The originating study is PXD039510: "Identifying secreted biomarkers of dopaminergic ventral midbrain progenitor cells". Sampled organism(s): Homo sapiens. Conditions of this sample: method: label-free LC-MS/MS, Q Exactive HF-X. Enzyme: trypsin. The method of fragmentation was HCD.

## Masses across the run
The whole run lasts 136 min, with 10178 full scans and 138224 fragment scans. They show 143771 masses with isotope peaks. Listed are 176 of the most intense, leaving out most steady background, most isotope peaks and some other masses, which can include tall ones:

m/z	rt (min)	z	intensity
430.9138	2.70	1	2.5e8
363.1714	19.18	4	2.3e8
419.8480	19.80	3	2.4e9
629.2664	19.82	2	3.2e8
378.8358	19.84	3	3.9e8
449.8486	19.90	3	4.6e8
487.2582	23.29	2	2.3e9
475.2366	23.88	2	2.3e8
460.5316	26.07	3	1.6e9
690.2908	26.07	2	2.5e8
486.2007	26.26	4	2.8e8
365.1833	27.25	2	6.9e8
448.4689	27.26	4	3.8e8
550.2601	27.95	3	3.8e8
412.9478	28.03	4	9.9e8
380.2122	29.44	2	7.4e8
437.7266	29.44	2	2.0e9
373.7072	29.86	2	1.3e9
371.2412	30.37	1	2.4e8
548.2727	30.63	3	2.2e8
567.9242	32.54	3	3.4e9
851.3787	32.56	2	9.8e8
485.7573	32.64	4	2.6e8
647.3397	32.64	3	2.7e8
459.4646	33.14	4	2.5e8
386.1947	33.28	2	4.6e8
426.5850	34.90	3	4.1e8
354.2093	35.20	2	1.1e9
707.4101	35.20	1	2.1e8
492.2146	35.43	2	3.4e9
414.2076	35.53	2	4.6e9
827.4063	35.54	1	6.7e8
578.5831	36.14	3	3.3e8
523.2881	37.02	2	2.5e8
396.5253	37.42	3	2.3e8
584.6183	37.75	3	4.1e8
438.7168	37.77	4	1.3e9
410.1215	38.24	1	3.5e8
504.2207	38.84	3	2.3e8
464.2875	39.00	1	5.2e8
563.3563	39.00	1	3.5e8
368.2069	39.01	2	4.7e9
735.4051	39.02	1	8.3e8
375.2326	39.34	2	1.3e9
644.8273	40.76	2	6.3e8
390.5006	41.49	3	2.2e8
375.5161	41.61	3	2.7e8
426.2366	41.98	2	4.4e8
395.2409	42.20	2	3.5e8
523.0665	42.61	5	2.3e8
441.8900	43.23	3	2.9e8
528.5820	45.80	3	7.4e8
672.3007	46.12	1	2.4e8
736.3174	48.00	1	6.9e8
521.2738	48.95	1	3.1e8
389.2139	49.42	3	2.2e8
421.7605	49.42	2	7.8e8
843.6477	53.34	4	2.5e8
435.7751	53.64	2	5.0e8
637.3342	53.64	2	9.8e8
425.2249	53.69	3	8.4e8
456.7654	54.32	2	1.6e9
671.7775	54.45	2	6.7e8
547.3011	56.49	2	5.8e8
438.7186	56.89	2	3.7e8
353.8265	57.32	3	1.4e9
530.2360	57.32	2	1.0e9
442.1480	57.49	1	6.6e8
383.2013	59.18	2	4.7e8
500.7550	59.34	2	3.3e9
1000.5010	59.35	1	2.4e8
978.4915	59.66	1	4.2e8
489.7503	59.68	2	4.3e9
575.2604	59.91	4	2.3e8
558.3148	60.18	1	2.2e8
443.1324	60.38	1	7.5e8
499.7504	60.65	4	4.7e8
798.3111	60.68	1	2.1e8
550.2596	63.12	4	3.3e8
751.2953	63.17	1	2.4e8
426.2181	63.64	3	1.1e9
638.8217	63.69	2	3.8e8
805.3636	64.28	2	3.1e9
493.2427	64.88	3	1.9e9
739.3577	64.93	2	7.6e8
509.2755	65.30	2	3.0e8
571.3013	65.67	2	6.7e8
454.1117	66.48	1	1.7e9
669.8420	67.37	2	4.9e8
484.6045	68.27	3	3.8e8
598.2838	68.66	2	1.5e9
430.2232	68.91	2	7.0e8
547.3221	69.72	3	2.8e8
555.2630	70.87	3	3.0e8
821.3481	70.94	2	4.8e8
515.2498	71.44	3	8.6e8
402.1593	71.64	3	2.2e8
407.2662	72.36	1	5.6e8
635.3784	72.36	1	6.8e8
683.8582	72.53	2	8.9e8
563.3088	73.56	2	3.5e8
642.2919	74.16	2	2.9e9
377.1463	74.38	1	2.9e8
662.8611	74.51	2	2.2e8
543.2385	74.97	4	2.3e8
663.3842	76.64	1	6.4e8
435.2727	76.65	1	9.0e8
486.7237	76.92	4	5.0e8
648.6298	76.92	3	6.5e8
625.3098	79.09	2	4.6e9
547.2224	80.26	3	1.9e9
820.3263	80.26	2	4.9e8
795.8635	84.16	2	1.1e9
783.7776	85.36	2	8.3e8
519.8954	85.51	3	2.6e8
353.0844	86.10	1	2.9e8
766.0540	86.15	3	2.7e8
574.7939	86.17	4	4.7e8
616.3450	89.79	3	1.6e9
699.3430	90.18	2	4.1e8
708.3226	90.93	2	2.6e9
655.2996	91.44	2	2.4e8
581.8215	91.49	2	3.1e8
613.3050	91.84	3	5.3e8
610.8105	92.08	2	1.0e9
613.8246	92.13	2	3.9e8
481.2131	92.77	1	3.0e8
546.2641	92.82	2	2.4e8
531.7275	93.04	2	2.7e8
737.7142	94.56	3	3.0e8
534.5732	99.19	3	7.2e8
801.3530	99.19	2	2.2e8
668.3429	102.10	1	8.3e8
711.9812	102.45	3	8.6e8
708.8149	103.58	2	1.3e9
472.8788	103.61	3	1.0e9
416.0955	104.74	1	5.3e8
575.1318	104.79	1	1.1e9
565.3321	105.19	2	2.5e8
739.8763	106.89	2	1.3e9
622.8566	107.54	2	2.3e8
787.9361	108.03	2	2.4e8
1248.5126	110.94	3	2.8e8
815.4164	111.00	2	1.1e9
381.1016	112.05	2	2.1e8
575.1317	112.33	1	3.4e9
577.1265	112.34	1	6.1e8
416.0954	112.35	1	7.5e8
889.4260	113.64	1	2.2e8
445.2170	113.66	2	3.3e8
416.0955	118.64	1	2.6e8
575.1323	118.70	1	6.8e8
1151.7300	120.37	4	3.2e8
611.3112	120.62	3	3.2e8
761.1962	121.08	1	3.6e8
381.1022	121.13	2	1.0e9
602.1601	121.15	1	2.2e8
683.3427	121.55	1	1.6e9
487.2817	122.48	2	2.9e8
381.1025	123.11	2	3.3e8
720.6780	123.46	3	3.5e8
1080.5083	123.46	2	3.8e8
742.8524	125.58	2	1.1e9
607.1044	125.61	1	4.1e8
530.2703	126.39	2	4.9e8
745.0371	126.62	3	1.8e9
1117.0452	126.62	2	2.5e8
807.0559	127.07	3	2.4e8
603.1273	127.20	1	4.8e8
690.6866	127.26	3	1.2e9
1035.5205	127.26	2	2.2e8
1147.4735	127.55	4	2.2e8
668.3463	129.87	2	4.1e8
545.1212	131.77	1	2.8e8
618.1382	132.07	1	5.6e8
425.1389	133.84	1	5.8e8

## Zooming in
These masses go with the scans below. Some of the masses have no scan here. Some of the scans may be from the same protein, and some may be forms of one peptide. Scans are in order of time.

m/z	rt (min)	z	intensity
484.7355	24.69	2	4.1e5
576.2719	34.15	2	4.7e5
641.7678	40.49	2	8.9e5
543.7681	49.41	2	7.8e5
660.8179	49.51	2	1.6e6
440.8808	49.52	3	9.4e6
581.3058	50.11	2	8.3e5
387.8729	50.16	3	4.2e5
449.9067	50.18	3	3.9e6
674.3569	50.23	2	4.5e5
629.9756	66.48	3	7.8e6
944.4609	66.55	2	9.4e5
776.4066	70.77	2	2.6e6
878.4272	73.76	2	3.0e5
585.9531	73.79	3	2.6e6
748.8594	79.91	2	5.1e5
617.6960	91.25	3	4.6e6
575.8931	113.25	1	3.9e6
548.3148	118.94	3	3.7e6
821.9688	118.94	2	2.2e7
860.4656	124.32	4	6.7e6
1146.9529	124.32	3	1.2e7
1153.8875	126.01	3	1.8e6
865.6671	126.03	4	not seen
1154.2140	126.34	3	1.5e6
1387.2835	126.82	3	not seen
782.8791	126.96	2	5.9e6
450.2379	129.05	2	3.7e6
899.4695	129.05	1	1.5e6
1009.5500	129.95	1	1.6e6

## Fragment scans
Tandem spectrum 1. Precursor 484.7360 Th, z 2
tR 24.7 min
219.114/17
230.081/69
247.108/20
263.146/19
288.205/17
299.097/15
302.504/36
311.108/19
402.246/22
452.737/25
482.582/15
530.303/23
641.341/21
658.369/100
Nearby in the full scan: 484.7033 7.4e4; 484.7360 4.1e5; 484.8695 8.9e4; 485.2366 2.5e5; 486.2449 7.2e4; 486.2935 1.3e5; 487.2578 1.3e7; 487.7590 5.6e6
Fragment matches:
247.108	b2-64
288.205	y2
311.108	b2
402.246	y3
452.737	parent-64(2+)
530.303	y4
641.341	y5-17
658.369	y5
Shortlist:
#1 YM(+15.99)QQNIR, probability 99%
From: Cadherin-2 (CDH2, P19022)

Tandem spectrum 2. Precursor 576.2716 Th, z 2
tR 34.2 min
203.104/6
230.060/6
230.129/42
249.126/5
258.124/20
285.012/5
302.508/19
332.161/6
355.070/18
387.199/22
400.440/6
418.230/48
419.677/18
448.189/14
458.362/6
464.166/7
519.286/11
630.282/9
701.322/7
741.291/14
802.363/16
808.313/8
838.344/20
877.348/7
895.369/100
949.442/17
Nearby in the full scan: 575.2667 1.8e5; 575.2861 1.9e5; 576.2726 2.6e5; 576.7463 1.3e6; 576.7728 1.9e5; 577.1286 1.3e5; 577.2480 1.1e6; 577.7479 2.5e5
Fragment matches:
203.104	b2
332.161	b3-18
387.199	y3
630.282	y5
701.322	y6
802.363	y7
949.442	y8
Shortlist:
#1 TTFTAQDPDR, probability 99%
From: Cadherin-2 (CDH2, P19022)

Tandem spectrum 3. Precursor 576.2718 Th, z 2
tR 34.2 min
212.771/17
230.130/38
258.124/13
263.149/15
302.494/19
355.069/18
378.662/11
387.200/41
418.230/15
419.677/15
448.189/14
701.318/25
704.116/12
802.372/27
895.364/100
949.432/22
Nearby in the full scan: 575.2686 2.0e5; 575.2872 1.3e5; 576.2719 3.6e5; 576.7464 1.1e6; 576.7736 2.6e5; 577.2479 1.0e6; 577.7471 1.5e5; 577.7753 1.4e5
Same precursor as scan 2 and at about the same time. The peaks in common include scan 2's y3, y6, y7 and y8.
Fragment matches:
387.200	y3
701.318	y6
802.372	y7
949.432	y8
Shortlist:
#1 TTFTAQDPDR, probability 90%
From: Cadherin-2 (CDH2, P19022)

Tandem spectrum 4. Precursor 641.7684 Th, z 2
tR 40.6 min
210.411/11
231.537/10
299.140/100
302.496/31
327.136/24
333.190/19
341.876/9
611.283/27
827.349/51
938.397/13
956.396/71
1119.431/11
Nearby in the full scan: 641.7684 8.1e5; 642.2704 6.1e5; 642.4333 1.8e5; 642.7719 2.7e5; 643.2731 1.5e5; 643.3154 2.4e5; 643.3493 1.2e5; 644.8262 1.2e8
Fragment matches:
299.140	a2
327.136	b2
333.190	y3
611.283	y5
827.349	y7
938.397	y8-18
956.396	y8
Shortlist:
#1 YYETDYDTGR, probability 85%
From: Ephrin type-A receptor 7 (EPHA7, Q15375)

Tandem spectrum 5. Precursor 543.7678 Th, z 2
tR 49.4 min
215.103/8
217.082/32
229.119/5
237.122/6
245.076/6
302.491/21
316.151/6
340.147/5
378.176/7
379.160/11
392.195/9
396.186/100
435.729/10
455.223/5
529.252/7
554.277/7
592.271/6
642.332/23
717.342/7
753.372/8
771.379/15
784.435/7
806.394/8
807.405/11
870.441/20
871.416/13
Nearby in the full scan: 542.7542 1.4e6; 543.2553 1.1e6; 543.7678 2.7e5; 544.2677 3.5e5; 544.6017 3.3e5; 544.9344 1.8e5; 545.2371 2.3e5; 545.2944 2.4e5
Fragment matches:
217.082	b2
229.119	int(EV)
316.151	b3
392.195	y3
396.186	b7-18(2+)
435.729	y7(2+)
529.252	y4
642.332	y5
753.372	y6-18
771.379	y6
870.441	y7
Shortlist:
#1 SEVELHNMK, probability 99%
From: Dystroglycan 1 (DAG1, Q14118)

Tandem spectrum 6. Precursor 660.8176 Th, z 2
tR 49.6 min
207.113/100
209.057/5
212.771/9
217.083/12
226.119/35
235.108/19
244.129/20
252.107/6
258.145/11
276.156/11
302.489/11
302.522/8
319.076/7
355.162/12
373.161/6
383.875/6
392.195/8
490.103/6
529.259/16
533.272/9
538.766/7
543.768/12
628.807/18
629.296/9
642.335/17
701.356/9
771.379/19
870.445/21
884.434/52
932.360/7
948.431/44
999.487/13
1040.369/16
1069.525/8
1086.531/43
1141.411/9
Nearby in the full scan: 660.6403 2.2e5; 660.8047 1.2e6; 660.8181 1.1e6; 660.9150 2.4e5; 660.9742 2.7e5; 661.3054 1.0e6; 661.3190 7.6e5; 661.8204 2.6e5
Relative to scan 5, the neutral mass is about 234.10 Da heavier. The peaks in common include scan 5's y3, y4, y5, y6 and y7.
Fragment matches:
207.113	a2
217.083	int(SE)
235.108	b2
252.107	int(HN)
392.195	y3
529.259	y4
543.768	y9(2+)
642.335	y5
771.379	y6
870.445	y7
999.487	y8
1086.531	y9
Shortlist:
#1 SFSEVELHNMK, probability 99%
From: Dystroglycan 1 (DAG1, Q14118)

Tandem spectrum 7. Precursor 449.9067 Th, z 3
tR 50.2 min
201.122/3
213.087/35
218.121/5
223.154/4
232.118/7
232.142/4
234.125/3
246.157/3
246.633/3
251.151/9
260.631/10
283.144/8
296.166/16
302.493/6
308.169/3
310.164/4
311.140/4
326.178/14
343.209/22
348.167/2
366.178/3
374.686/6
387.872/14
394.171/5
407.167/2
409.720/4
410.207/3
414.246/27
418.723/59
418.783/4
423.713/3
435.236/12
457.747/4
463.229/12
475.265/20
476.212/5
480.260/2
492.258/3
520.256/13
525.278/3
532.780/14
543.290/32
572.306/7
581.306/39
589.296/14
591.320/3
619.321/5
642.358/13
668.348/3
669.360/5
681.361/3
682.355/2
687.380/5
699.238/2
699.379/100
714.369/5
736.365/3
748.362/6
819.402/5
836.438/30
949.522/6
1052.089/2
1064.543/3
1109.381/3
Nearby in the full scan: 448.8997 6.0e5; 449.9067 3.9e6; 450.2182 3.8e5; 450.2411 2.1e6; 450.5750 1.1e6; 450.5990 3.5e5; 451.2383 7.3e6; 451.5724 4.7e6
Fragment matches:
213.087	int(PD)
223.154	int(IH-28)
246.157	y2
251.151	int(IH)
308.169	int(IHG)
343.209	y3
366.178	int(DIH)
387.872	y11(3+)
409.720	y8-18(2+)
410.207	y8-17(2+)
414.246	y4
418.723	y8(2+)
463.229	int(PDIH)
475.265	y9(2+)
520.256	int(PDIHG)
525.278	y5-18
532.780	y10(2+)
543.290	y5
581.306	y11(2+)
619.321	int(PDIHGV)
642.358	y6
682.355	y7-17
699.379	y7
836.438	y8
949.522	y9
1064.543	y10
Shortlist:
#1 SVPDIHGVEAPAR, probability 99%
From: Dystroglycan 1 (DAG1, Q14118)

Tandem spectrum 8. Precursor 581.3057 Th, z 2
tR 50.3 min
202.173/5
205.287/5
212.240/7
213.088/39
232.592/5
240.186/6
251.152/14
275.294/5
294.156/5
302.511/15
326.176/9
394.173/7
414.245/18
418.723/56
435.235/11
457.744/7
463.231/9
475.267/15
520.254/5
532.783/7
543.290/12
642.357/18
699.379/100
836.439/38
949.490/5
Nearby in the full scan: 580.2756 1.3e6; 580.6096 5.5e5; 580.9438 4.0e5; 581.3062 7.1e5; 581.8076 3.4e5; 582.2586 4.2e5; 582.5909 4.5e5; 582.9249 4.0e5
Relative to scan 7, this peptide measures about 186.10 Da lighter. Recurring here: scan 7's y4, y5, y6, y7, y8, y8(2+), y9(2+) and y10(2+).
Fragment matches:
213.088	b2
251.152	int(IH)
294.156	int(HGV)
326.176	b3
414.245	y4
418.723	y8(2+)
435.235	a4
463.231	b4
475.267	y9(2+)
520.254	b5
532.783	y10(2+)
543.290	y5
642.357	y6
699.379	y7
836.439	y8
Shortlist:
#1 PDIHGVEAPAR, probability 99%
From: Dystroglycan 1 (DAG1, Q14118)

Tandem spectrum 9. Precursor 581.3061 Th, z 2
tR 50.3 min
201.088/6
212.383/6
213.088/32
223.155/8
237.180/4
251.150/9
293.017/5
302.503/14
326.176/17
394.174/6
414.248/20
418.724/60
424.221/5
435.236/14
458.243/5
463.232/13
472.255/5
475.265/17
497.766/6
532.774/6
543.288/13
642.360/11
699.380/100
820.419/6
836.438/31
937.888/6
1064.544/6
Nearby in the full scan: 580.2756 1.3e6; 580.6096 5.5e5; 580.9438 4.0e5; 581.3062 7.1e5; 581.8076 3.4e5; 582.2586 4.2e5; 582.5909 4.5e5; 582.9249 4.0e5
Same precursor as scan 8 and at about the same time. Shared peaks include that scan's y4, y5, y6, y7, y8, y8(2+), y9(2+) and y10(2+).
Fragment matches:
201.088	int(EA)
213.088	b2
223.155	int(IH-28)
251.150	int(IH)
326.176	b3
414.248	y4
418.724	y8(2+)
435.236	a4
463.232	b4
475.265	y9(2+)
532.774	y10(2+)
543.288	y5
642.360	y6
699.380	y7
836.438	y8
1064.544	y10
Shortlist:
#1 PDIHGVEAPAR, probability 99%
From: Dystroglycan 1 (DAG1, Q14118)

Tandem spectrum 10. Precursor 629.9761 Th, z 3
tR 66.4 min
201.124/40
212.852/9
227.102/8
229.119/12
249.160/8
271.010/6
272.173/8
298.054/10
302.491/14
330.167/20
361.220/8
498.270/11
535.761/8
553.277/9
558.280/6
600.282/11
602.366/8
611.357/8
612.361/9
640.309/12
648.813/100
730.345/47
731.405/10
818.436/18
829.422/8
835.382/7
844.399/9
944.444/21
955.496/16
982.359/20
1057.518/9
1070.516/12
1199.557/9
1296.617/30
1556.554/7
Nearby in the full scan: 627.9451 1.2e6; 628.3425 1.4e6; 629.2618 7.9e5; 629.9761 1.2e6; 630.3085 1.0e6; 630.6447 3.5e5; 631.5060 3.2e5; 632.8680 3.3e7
Fragment matches:
201.124	b2
227.102	int(PE)
229.119	int(EV)
330.167	b3
361.220	y3
535.761	y9(2+)
600.282	y10(2+)
602.366	y5
648.813	y11(2+)
730.345	y12(2+)
731.405	y6
818.436	y7
844.399	y14(2+)
955.496	y8
1070.516	y9
1199.557	y10
1296.617	y11
Shortlist:
#1 SIEVYPEDHSELQSVR, probability 99%
From: Dystroglycan 1 (DAG1, Q14118)

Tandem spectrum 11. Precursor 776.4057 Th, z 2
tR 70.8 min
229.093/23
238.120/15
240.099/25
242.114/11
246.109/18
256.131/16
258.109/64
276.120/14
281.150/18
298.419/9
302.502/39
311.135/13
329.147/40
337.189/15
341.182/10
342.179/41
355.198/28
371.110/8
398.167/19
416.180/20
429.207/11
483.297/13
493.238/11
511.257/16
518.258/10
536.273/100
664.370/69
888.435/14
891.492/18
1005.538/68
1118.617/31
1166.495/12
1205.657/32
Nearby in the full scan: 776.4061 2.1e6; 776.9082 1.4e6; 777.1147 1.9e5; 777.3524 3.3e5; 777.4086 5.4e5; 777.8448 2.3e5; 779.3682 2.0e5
Fragment matches:
229.093	int(NN)
238.120	int(PGT-18)
246.109	int(SAS)
256.131	int(PGT)
258.109	b3-18
276.120	b3
281.150	y2
329.147	b4-18
342.179	int(INN)
355.198	int(PGTV)
416.180	b5-18
429.207	int(SINN)
518.258	y5-18
536.273	y5
664.370	y6
888.435	b9
891.492	y8
1005.538	y9
1118.617	y10
1205.657	y11
Shortlist:
#1 STSASINNLKPGTVY, probability 99%
From: Ephrin type-A receptor 7 (EPHA7, Q15375)

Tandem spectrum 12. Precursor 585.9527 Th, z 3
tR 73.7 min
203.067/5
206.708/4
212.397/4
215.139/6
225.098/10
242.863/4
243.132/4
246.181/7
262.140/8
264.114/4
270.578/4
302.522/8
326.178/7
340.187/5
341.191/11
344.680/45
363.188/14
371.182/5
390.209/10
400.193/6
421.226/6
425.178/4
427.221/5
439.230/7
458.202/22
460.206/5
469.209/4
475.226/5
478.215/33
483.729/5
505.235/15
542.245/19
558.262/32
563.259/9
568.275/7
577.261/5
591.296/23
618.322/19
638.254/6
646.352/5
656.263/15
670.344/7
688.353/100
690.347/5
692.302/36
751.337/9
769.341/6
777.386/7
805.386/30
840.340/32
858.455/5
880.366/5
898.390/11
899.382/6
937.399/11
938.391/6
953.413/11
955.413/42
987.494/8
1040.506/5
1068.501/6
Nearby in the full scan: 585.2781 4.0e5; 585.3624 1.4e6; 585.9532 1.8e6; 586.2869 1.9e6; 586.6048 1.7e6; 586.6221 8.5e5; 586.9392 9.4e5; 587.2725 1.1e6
Fragment matches:
203.067	b2
215.139	int(TL)
225.098	int(SH)
243.132	int(LE)
262.140	y2
344.680	y6(2+)
363.188	y3
421.226	y8-17(2+)
427.221	int(PLDT)
439.230	int(SHTL)
460.206	y4-18
469.209	b9-18(2+)
478.215	y4
542.245	int(PLDTD)
591.296	y5
638.254	b6-18
656.263	b6
670.344	y6-18
688.353	y6
751.337	b7-18
769.341	b7
777.386	y14(2+)
858.455	y8
880.366	b8-18
898.390	b8
937.399	b9-18
938.391	b9-17
955.413	b9
987.494	y9
1040.506	a10
1068.501	b10
Shortlist:
#1 DSQSHTLEGLPLDTDK, probability 99%
From: Dystroglycan 1 (DAG1, Q14118)

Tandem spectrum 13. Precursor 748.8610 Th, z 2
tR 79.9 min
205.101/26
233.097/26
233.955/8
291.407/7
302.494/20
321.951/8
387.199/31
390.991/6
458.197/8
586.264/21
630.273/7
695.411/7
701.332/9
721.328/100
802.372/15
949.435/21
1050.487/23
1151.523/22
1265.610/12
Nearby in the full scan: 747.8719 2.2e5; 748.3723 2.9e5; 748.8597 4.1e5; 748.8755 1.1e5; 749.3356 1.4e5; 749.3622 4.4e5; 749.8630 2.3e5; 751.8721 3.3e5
Against scan 3, the neutral mass is about 345.18 Da heavier. Shared peaks include that scan's y3, y6, y7 and y8.
Fragment matches:
205.101	a2
233.097	b2
387.199	y3
630.273	y5
701.332	y6
802.372	y7
949.435	y8
1050.487	y9
1151.523	y10
Shortlist:
#1 TMLTTFTAQDPDR, probability 99%
From: Cadherin-2 (CDH2, P19022)

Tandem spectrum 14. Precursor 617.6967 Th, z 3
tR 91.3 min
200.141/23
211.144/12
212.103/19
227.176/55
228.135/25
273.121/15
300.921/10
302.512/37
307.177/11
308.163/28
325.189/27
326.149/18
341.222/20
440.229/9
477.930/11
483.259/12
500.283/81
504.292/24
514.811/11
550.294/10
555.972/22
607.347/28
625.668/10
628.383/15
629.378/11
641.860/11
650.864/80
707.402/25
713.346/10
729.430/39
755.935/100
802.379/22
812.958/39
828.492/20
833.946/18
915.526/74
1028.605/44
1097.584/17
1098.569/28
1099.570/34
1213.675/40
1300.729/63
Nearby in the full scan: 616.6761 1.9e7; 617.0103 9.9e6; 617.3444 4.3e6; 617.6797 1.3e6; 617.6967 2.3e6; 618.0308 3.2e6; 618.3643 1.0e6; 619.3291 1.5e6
Fragment matches:
200.141	int(IN-28)
211.144	int(PI)
212.103	int(NP)
227.176	b2
228.135	int(IN)
273.121	y2-17
325.189	int(INP)
341.222	b3
483.259	y4-17
500.283	y4
504.292	y14(3+)
514.811	y9(2+)
607.347	y11(2+)
628.383	y5
641.860	y12-18(2+)
650.864	y12(2+)
707.402	y13(2+)
729.430	y6
755.935	y14(2+)
812.958	y15(2+)
828.492	y7
915.526	y8
1028.605	y9
1213.675	y11
1300.729	y12
Shortlist:
#1 IINPISGQLSVTKPLDR, probability 99%
From: Cadherin-2 (CDH2, P19022)

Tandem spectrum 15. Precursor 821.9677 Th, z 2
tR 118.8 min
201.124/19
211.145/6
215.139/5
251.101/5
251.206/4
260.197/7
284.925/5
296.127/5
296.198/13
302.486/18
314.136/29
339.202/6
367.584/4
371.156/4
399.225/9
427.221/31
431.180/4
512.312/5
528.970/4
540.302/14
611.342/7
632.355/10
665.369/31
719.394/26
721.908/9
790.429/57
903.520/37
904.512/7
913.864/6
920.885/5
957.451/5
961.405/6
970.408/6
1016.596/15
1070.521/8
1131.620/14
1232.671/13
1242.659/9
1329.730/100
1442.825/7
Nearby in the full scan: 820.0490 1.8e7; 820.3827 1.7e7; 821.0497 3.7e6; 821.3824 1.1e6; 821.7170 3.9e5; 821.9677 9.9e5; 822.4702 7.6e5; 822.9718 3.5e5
Fragment matches:
201.124	b2
211.145	int(IP)
215.139	int(TI)
260.197	y2
296.127	int(PTD-18)
296.198	b3-18
314.136	int(PTD)
399.225	int(GDII)
427.221	int(IPTD)
512.312	b5
540.302	int(PTDLI)
611.342	int(PTDLIA)
632.355	y6
665.369	y13(2+)
719.394	y7
721.908	y14(2+)
790.429	y8
903.520	y9
1016.596	y10
1131.620	y11
1232.671	y12
1329.730	y13
1442.825	y14
Shortlist:
#1 VTIPTDLIASSGDIIK, probability 99%
From: Dystroglycan 1 (DAG1, Q14118)

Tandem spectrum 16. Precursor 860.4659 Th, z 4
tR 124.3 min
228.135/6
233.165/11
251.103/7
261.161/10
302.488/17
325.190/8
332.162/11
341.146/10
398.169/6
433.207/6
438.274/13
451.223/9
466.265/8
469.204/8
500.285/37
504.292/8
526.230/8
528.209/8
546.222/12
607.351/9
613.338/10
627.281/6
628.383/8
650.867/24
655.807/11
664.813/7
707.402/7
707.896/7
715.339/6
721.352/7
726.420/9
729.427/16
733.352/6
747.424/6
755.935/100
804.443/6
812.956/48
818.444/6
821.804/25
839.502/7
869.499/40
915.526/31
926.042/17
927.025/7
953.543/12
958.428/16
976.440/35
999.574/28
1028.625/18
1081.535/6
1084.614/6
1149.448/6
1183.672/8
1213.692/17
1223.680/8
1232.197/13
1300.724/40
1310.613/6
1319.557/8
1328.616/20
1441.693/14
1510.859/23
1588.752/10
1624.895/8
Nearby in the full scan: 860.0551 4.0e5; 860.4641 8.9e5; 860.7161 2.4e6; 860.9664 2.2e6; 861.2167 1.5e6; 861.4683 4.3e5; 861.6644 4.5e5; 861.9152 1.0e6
Compared with scan 14, this peptide measures about 1587.77 Da heavier. Shared peaks include scan 14's y11, y11(2+), y12, y12(2+), y13(2+), y14(2+), y14(3+) and y15(2+).
Fragment matches:
228.135	int(IN)
233.165	int(IF-28)
251.103	b2
261.161	int(IF)
325.190	int(INP)
332.162	b3-18
341.146	int(DQP)
433.207	b4-18
438.274	int(IINP)
451.223	b4
466.265	int(PPTGI)
469.204	int(PGADQ)
500.285	y4
504.292	y14(3+)
607.351	y11(2+)
613.338	int(PPTGIF)
628.383	y5
650.867	y12(2+)
707.402	y13(2+)
715.339	b8-18
729.427	y6
733.352	b8
747.424	y14-17(2+)
755.935	y14(2+)
804.443	y15-17(2+)
812.956	y15(2+)
821.804	y23(3+)
869.499	y16(2+)
915.526	y8
926.042	y17(2+)
958.428	b10-18
976.440	b10
999.574	y18(2+)
1183.672	y22(2+)
1213.692	y11
1223.680	y23-17(2+)
1232.197	y23(2+)
1300.724	y12
1310.613	b14-18
1328.616	b14
1441.693	b15
1510.859	y14
1588.752	b16
1624.895	y15
Shortlist:
#1 YSVTGPGADQPPTGIFIINPISGQLSVTKPLDR, probability 99%
From: Cadherin-2 (CDH2, P19022)

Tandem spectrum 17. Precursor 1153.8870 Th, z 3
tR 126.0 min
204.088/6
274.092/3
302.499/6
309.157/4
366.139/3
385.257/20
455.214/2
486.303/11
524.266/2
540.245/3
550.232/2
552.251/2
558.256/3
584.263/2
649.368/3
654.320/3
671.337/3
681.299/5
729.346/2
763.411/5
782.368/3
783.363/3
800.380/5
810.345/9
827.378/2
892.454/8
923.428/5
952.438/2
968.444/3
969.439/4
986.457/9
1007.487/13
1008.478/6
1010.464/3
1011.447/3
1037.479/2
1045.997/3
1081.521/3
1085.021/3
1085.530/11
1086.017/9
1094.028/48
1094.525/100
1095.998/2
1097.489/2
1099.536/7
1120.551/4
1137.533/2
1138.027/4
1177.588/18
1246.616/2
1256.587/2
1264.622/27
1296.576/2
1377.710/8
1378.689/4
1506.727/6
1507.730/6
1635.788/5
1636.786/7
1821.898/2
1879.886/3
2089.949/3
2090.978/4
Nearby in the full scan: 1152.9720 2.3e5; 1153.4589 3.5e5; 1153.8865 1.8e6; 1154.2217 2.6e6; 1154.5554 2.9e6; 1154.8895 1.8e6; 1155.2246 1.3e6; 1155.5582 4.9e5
Fragment matches:
309.157	int(PPN)
385.257	y3
486.303	y4
540.245	b5-18
558.256	b5
649.368	y5
654.320	b6-17
671.337	b6
681.299	int(PPNGWE)
763.411	y6
782.368	b7-18
783.363	b7-17
800.380	b7
892.454	y7
968.444	b8-18
969.439	b8-17
986.457	b8
1007.487	y8
1081.521	b9-18
1085.021	y19-18(2+)
1094.028	y19(2+)
1094.525	y19(2+) M+1
1099.536	b9
1120.551	y9
1137.533	y20(2+)
1138.027	y20(2+) M+1
1177.588	y10
1246.616	y11-18
1256.587	b11-17
1264.622	y11
1377.710	y12
1506.727	y13
1507.730	y26-17(2+)
1635.788	y14
1636.786	y14 M+1
Shortlist:
#1 AQQTELEWISSPPNGWEEISGLDENYTPIR, probability 99%
From: Ephrin type-A receptor 7 (EPHA7, Q15375)

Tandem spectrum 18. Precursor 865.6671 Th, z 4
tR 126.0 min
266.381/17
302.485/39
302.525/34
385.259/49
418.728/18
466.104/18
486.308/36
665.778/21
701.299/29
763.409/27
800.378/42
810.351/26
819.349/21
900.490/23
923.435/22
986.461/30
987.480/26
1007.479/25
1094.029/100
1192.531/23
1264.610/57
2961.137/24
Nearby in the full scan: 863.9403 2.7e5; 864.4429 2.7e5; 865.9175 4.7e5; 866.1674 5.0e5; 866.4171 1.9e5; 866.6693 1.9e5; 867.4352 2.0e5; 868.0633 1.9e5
The same neutral mass as scan 17, in a different charge state and at about the same time. The peaks in common include that scan's b7, b8, y3, y4, y6, y8, y11 and y19(2+).
Fragment matches:
385.259	y3
486.308	y4
763.409	y6
800.378	b7
986.461	b8
1007.479	y8
1094.029	y19(2+)
1264.610	y11
Shortlist:
#1 AQQTELEWISSPPNGWEEISGLDENYTPIR, probability 90%
From: Ephrin type-A receptor 7 (EPHA7, Q15375)

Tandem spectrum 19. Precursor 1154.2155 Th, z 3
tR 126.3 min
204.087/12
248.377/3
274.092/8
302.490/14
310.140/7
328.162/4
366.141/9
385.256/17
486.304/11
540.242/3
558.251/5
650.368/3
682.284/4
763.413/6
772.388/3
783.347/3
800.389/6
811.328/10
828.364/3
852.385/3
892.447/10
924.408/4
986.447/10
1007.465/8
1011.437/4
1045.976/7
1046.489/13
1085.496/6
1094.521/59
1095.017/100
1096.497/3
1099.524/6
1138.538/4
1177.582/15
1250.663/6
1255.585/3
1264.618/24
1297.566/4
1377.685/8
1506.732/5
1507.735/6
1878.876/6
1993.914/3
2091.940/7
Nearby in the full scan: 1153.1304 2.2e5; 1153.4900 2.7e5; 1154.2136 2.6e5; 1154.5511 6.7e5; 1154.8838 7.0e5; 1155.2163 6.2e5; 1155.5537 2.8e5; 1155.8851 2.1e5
Against scan 18, the neutral mass is about 0.99 Da heavier. Recurring here: that scan's b7, b8, y3, y4, y6, y8 and y11. Moved by the same mass, divided by the ion's charge: scan 18's y19(2+) to 1094.521.
Fragment matches:
310.140	int(PPN(+0.98))
328.162	b3
385.256	y3
486.304	y4
540.242	b5-18
558.251	b5
682.284	int(PPN(+0.98)GWE)
763.413	y6
783.347	b7-17
800.389	b7
892.447	y7
986.447	b8
1007.465	y8
1045.976	y18(2+)
1085.496	y19-18(2+)
1094.521	y19(2+)
1095.017	y19(2+) M+1
1099.524	b9
1177.582	y10
1255.585	b11-18
1264.618	y11
1377.685	y12
1506.732	y13
1507.735	y26-18(2+)
1878.876	y16
1993.914	y17
Shortlist:
#1 AQQTELEWISSPPN(+0.98)GWEEISGLDENYTPIR, probability 98%
From: Ephrin type-A receptor 7 (EPHA7, Q15375)

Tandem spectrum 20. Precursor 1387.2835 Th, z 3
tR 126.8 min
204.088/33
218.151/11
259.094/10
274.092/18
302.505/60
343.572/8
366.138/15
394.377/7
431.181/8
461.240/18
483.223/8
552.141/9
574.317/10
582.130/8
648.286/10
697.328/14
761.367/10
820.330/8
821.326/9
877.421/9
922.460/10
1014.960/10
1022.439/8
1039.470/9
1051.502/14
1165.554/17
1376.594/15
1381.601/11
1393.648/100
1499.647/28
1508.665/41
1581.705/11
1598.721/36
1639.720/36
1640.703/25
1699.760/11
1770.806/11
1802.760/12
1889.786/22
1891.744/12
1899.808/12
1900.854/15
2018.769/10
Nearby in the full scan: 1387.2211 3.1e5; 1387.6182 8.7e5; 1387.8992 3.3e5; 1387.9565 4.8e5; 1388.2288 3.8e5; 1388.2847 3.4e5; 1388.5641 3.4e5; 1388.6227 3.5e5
Fragment matches:
218.151	y2
259.094	int(EE)
461.240	y4
574.317	y5
648.286	b5
697.328	y12(2+)
761.367	b6
922.460	y8
1014.960	b18(2+)
1051.502	y9
1165.554	y10
1376.594	y12-17
1381.601	parent-17(3+)
1393.648	y12
1499.647	b13
1508.665	y13
1581.705	b14-17
1598.721	b14
1639.720	y14
1699.760	b15
1770.806	b16
1802.760	y15
1889.786	y16
Shortlist:
#1 EFEELIDSNHDGIVTAEELESYMDPMNEYNALNEAK, probability 98%
From: 45 kDa calcium-binding protein (SDF4, Q9BRK5)

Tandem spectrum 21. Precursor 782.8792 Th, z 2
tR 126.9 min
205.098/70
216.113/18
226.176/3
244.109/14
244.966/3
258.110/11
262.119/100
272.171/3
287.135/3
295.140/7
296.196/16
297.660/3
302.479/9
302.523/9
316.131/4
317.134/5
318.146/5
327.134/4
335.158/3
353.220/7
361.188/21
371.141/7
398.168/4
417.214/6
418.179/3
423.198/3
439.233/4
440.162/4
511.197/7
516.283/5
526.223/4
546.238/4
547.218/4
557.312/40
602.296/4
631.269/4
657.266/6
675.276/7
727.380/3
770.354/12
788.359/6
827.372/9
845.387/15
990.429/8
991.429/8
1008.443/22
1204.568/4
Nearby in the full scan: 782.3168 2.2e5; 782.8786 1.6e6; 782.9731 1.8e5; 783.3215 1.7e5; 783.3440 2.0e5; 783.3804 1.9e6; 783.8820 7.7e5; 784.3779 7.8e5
Fragment matches:
205.098	y1
244.109	y2-18
258.110	b3
262.119	y2
287.135	int(SAQ)
296.196	int(PVV)
318.146	int(GYP)
353.220	int(PVVG)
361.188	y3
371.141	b4-18
417.214	int(GYPV)
418.179	int(MSAQ)
547.218	b6
557.312	y5
657.266	b7-18
675.276	b7
770.354	b8-18
788.359	b8
827.372	b9-18
845.387	b9
990.429	b10-18
991.429	b10-17
1008.443	b10
1204.568	b12
Shortlist:
#1 EGAMSAQLGYPVVGW, probability 99%
From: Dystroglycan 1 (DAG1, Q14118)

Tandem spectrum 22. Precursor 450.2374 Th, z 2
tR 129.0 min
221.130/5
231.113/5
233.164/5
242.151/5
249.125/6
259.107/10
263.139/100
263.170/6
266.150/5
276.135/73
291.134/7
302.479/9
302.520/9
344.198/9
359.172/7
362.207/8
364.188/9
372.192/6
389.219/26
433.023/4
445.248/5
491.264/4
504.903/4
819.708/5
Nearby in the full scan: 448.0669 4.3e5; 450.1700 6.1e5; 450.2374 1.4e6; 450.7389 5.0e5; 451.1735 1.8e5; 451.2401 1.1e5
Fragment matches:
221.130	int(FT-28)
231.113	int(FT-18)
242.151	int(QL)
249.125	int(FT)
259.107	b2-17
263.139	y2
276.135	b2
344.198	int(LFT-18)
362.207	int(LFT)
364.188	y3
372.192	b3-17
389.219	b3
Shortlist:
#1 FQLFTPF, probability 95%
From: Ephrin-A5 (EFNA5, P52803) (or a close relative)

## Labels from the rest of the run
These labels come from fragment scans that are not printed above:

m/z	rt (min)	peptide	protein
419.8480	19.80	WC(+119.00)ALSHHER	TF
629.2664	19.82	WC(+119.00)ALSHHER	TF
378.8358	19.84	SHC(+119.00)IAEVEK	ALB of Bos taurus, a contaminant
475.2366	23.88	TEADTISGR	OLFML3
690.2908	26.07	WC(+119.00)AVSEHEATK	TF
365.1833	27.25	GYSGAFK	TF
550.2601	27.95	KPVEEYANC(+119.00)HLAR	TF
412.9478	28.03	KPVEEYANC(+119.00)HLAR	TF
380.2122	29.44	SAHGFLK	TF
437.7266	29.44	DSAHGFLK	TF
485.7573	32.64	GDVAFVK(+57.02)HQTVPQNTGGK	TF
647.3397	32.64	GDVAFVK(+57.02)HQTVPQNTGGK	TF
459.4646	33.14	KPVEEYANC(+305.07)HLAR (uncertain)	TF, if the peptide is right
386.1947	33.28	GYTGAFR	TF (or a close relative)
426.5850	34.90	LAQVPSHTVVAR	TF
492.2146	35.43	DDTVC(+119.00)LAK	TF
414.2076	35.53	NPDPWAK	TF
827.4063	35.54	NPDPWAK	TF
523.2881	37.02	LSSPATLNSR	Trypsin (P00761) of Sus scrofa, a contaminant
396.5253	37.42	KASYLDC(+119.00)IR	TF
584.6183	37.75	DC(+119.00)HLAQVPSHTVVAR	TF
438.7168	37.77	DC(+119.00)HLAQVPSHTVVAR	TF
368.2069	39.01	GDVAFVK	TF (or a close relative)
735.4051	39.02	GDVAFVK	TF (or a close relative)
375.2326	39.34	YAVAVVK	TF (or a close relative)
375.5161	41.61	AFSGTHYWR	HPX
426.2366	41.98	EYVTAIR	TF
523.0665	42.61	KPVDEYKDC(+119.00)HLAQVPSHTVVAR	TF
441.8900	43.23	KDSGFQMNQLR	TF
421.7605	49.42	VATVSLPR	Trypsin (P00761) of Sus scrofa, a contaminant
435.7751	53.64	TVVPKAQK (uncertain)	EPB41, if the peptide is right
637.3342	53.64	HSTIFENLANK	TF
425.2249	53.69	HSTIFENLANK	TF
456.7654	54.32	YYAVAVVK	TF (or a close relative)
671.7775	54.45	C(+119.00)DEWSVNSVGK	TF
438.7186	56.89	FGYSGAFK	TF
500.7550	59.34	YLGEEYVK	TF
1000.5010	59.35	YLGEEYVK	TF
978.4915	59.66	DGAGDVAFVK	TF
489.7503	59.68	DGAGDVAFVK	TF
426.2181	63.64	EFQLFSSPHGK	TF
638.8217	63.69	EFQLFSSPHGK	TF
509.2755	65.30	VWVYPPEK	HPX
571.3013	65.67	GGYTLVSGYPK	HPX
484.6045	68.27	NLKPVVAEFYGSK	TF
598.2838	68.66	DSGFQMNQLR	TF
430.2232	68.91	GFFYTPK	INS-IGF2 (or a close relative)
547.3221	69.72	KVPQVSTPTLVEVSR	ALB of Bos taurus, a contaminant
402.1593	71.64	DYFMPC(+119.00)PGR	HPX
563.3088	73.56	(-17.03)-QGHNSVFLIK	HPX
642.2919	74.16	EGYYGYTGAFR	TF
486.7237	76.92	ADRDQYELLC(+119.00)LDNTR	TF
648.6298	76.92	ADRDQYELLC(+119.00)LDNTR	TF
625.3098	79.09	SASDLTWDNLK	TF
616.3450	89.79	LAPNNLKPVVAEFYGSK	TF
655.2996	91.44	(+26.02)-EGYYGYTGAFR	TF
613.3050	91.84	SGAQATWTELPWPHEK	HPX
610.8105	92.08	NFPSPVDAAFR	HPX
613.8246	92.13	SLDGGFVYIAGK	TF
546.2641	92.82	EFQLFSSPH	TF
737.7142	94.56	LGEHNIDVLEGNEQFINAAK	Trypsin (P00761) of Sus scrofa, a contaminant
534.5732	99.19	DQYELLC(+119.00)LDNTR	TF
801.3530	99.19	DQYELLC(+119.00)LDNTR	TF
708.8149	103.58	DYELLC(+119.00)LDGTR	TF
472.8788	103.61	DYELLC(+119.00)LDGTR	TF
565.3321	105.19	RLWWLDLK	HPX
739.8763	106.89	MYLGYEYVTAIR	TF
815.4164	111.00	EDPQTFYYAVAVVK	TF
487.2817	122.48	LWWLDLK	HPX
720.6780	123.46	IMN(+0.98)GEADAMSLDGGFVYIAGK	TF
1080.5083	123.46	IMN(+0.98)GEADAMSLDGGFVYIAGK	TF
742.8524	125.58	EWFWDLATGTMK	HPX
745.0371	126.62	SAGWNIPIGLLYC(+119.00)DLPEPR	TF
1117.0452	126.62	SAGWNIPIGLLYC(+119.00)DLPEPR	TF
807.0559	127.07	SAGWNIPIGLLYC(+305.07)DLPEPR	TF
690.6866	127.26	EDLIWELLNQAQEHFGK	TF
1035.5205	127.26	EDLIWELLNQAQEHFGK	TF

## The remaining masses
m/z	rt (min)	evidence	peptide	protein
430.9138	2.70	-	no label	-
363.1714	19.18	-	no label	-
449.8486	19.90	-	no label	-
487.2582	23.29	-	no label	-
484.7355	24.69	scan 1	YM(+15.99)QQNIR	CDH2
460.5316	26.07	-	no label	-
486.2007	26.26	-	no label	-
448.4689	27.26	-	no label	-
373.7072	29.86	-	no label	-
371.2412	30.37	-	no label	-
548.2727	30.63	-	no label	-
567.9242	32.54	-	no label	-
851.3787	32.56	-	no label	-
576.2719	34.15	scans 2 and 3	TTFTAQDPDR	CDH2
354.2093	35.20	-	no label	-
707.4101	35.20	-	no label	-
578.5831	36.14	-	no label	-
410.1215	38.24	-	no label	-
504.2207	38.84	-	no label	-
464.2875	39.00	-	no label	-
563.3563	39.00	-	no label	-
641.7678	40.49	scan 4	YYETDYDTGR	EPHA7
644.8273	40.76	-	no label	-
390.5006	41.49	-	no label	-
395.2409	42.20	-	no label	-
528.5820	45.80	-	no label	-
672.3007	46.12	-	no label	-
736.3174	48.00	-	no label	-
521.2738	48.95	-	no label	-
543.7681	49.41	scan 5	SEVELHNMK	DAG1
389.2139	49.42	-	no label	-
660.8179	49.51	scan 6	SFSEVELHNMK	DAG1
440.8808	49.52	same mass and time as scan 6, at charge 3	SFSEVELHNMK	DAG1
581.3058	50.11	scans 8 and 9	PDIHGVEAPAR	DAG1
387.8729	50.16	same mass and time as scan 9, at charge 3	PDIHGVEAPAR	DAG1
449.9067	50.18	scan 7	SVPDIHGVEAPAR	DAG1
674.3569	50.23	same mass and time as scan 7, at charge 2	SVPDIHGVEAPAR	DAG1
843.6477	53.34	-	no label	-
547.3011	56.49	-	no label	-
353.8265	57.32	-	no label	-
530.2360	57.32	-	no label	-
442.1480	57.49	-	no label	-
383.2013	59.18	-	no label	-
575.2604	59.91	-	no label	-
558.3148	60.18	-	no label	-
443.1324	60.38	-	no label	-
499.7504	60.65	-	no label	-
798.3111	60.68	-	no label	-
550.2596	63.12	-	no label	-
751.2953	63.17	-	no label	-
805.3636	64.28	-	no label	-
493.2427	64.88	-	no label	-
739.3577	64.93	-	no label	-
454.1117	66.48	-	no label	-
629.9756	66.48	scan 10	SIEVYPEDHSELQSVR	DAG1
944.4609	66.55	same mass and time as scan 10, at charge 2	SIEVYPEDHSELQSVR	DAG1
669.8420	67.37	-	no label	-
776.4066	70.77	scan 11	STSASINNLKPGTVY	EPHA7
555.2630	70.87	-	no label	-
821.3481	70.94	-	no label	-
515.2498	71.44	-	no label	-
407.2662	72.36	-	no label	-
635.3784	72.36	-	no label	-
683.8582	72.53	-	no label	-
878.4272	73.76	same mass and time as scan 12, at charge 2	DSQSHTLEGLPLDTDK	DAG1
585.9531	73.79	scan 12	DSQSHTLEGLPLDTDK	DAG1
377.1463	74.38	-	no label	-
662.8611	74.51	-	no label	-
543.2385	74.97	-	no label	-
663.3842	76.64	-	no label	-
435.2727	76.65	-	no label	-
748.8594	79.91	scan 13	TMLTTFTAQDPDR	CDH2
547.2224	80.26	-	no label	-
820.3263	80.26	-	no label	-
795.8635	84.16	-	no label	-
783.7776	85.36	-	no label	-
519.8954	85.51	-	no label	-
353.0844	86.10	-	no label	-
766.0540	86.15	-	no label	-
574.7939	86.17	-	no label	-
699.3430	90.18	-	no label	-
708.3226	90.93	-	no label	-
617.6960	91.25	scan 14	IINPISGQLSVTKPLDR	CDH2
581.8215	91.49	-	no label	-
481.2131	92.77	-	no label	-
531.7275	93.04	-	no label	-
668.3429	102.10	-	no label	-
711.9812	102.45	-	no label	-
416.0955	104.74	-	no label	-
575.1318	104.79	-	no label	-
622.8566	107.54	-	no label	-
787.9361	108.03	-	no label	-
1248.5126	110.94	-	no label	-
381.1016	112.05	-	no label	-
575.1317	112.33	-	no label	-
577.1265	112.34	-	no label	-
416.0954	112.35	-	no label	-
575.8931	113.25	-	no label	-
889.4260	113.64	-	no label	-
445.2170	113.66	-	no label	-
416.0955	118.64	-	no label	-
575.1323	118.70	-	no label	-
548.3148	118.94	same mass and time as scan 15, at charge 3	VTIPTDLIASSGDIIK	DAG1
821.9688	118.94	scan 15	VTIPTDLIASSGDIIK	DAG1
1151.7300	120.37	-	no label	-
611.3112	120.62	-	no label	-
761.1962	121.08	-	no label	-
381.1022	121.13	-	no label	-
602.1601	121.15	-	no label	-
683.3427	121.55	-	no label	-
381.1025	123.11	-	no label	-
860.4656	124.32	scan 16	YSVTGPGADQPPTGIFIINPISGQLSVTKPLDR	CDH2
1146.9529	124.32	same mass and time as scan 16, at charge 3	YSVTGPGADQPPTGIFIINPISGQLSVTKPLDR	CDH2
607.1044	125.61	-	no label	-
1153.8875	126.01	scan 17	AQQTELEWISSPPNGWEEISGLDENYTPIR	EPHA7
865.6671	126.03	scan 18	AQQTELEWISSPPNGWEEISGLDENYTPIR	EPHA7
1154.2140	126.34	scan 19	AQQTELEWISSPPN(+0.98)GWEEISGLDENYTPIR	EPHA7
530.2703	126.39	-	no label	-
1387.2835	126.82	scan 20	EFEELIDSNHDGIVTAEELESYMDPMNEYNALNEAK	SDF4
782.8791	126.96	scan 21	EGAMSAQLGYPVVGW	DAG1
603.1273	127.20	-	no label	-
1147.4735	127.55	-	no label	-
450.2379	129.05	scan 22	FQLFTPF	EFNA5 (or a close relative)
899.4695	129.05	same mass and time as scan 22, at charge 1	FQLFTPF	EFNA5 (or a close relative)
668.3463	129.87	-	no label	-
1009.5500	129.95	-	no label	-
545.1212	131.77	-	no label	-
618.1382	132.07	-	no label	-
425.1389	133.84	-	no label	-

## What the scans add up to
- Scans 1, 2, 3, 13, 14 and 16: 5 peptides of Cadherin-2 (CDH2, P19022). These scans cover residues 195-227 and 514-533 of its 906 residues.
- Scans 4, 11, 17, 18 and 19: 3 peptides of Ephrin type-A receptor 7 (EPHA7, Q15375). These scans cover residues 40-69, 127-136 and 497-511 of its 998 residues.
- Scans 5, 6, 7, 8, 9, 10, 12, 15 and 21: 8 peptides of Dystroglycan 1 (DAG1, Q14118). These scans cover residues 80-95, 111-126, 153-168, 216-226 and 270-297 of its 895 residues.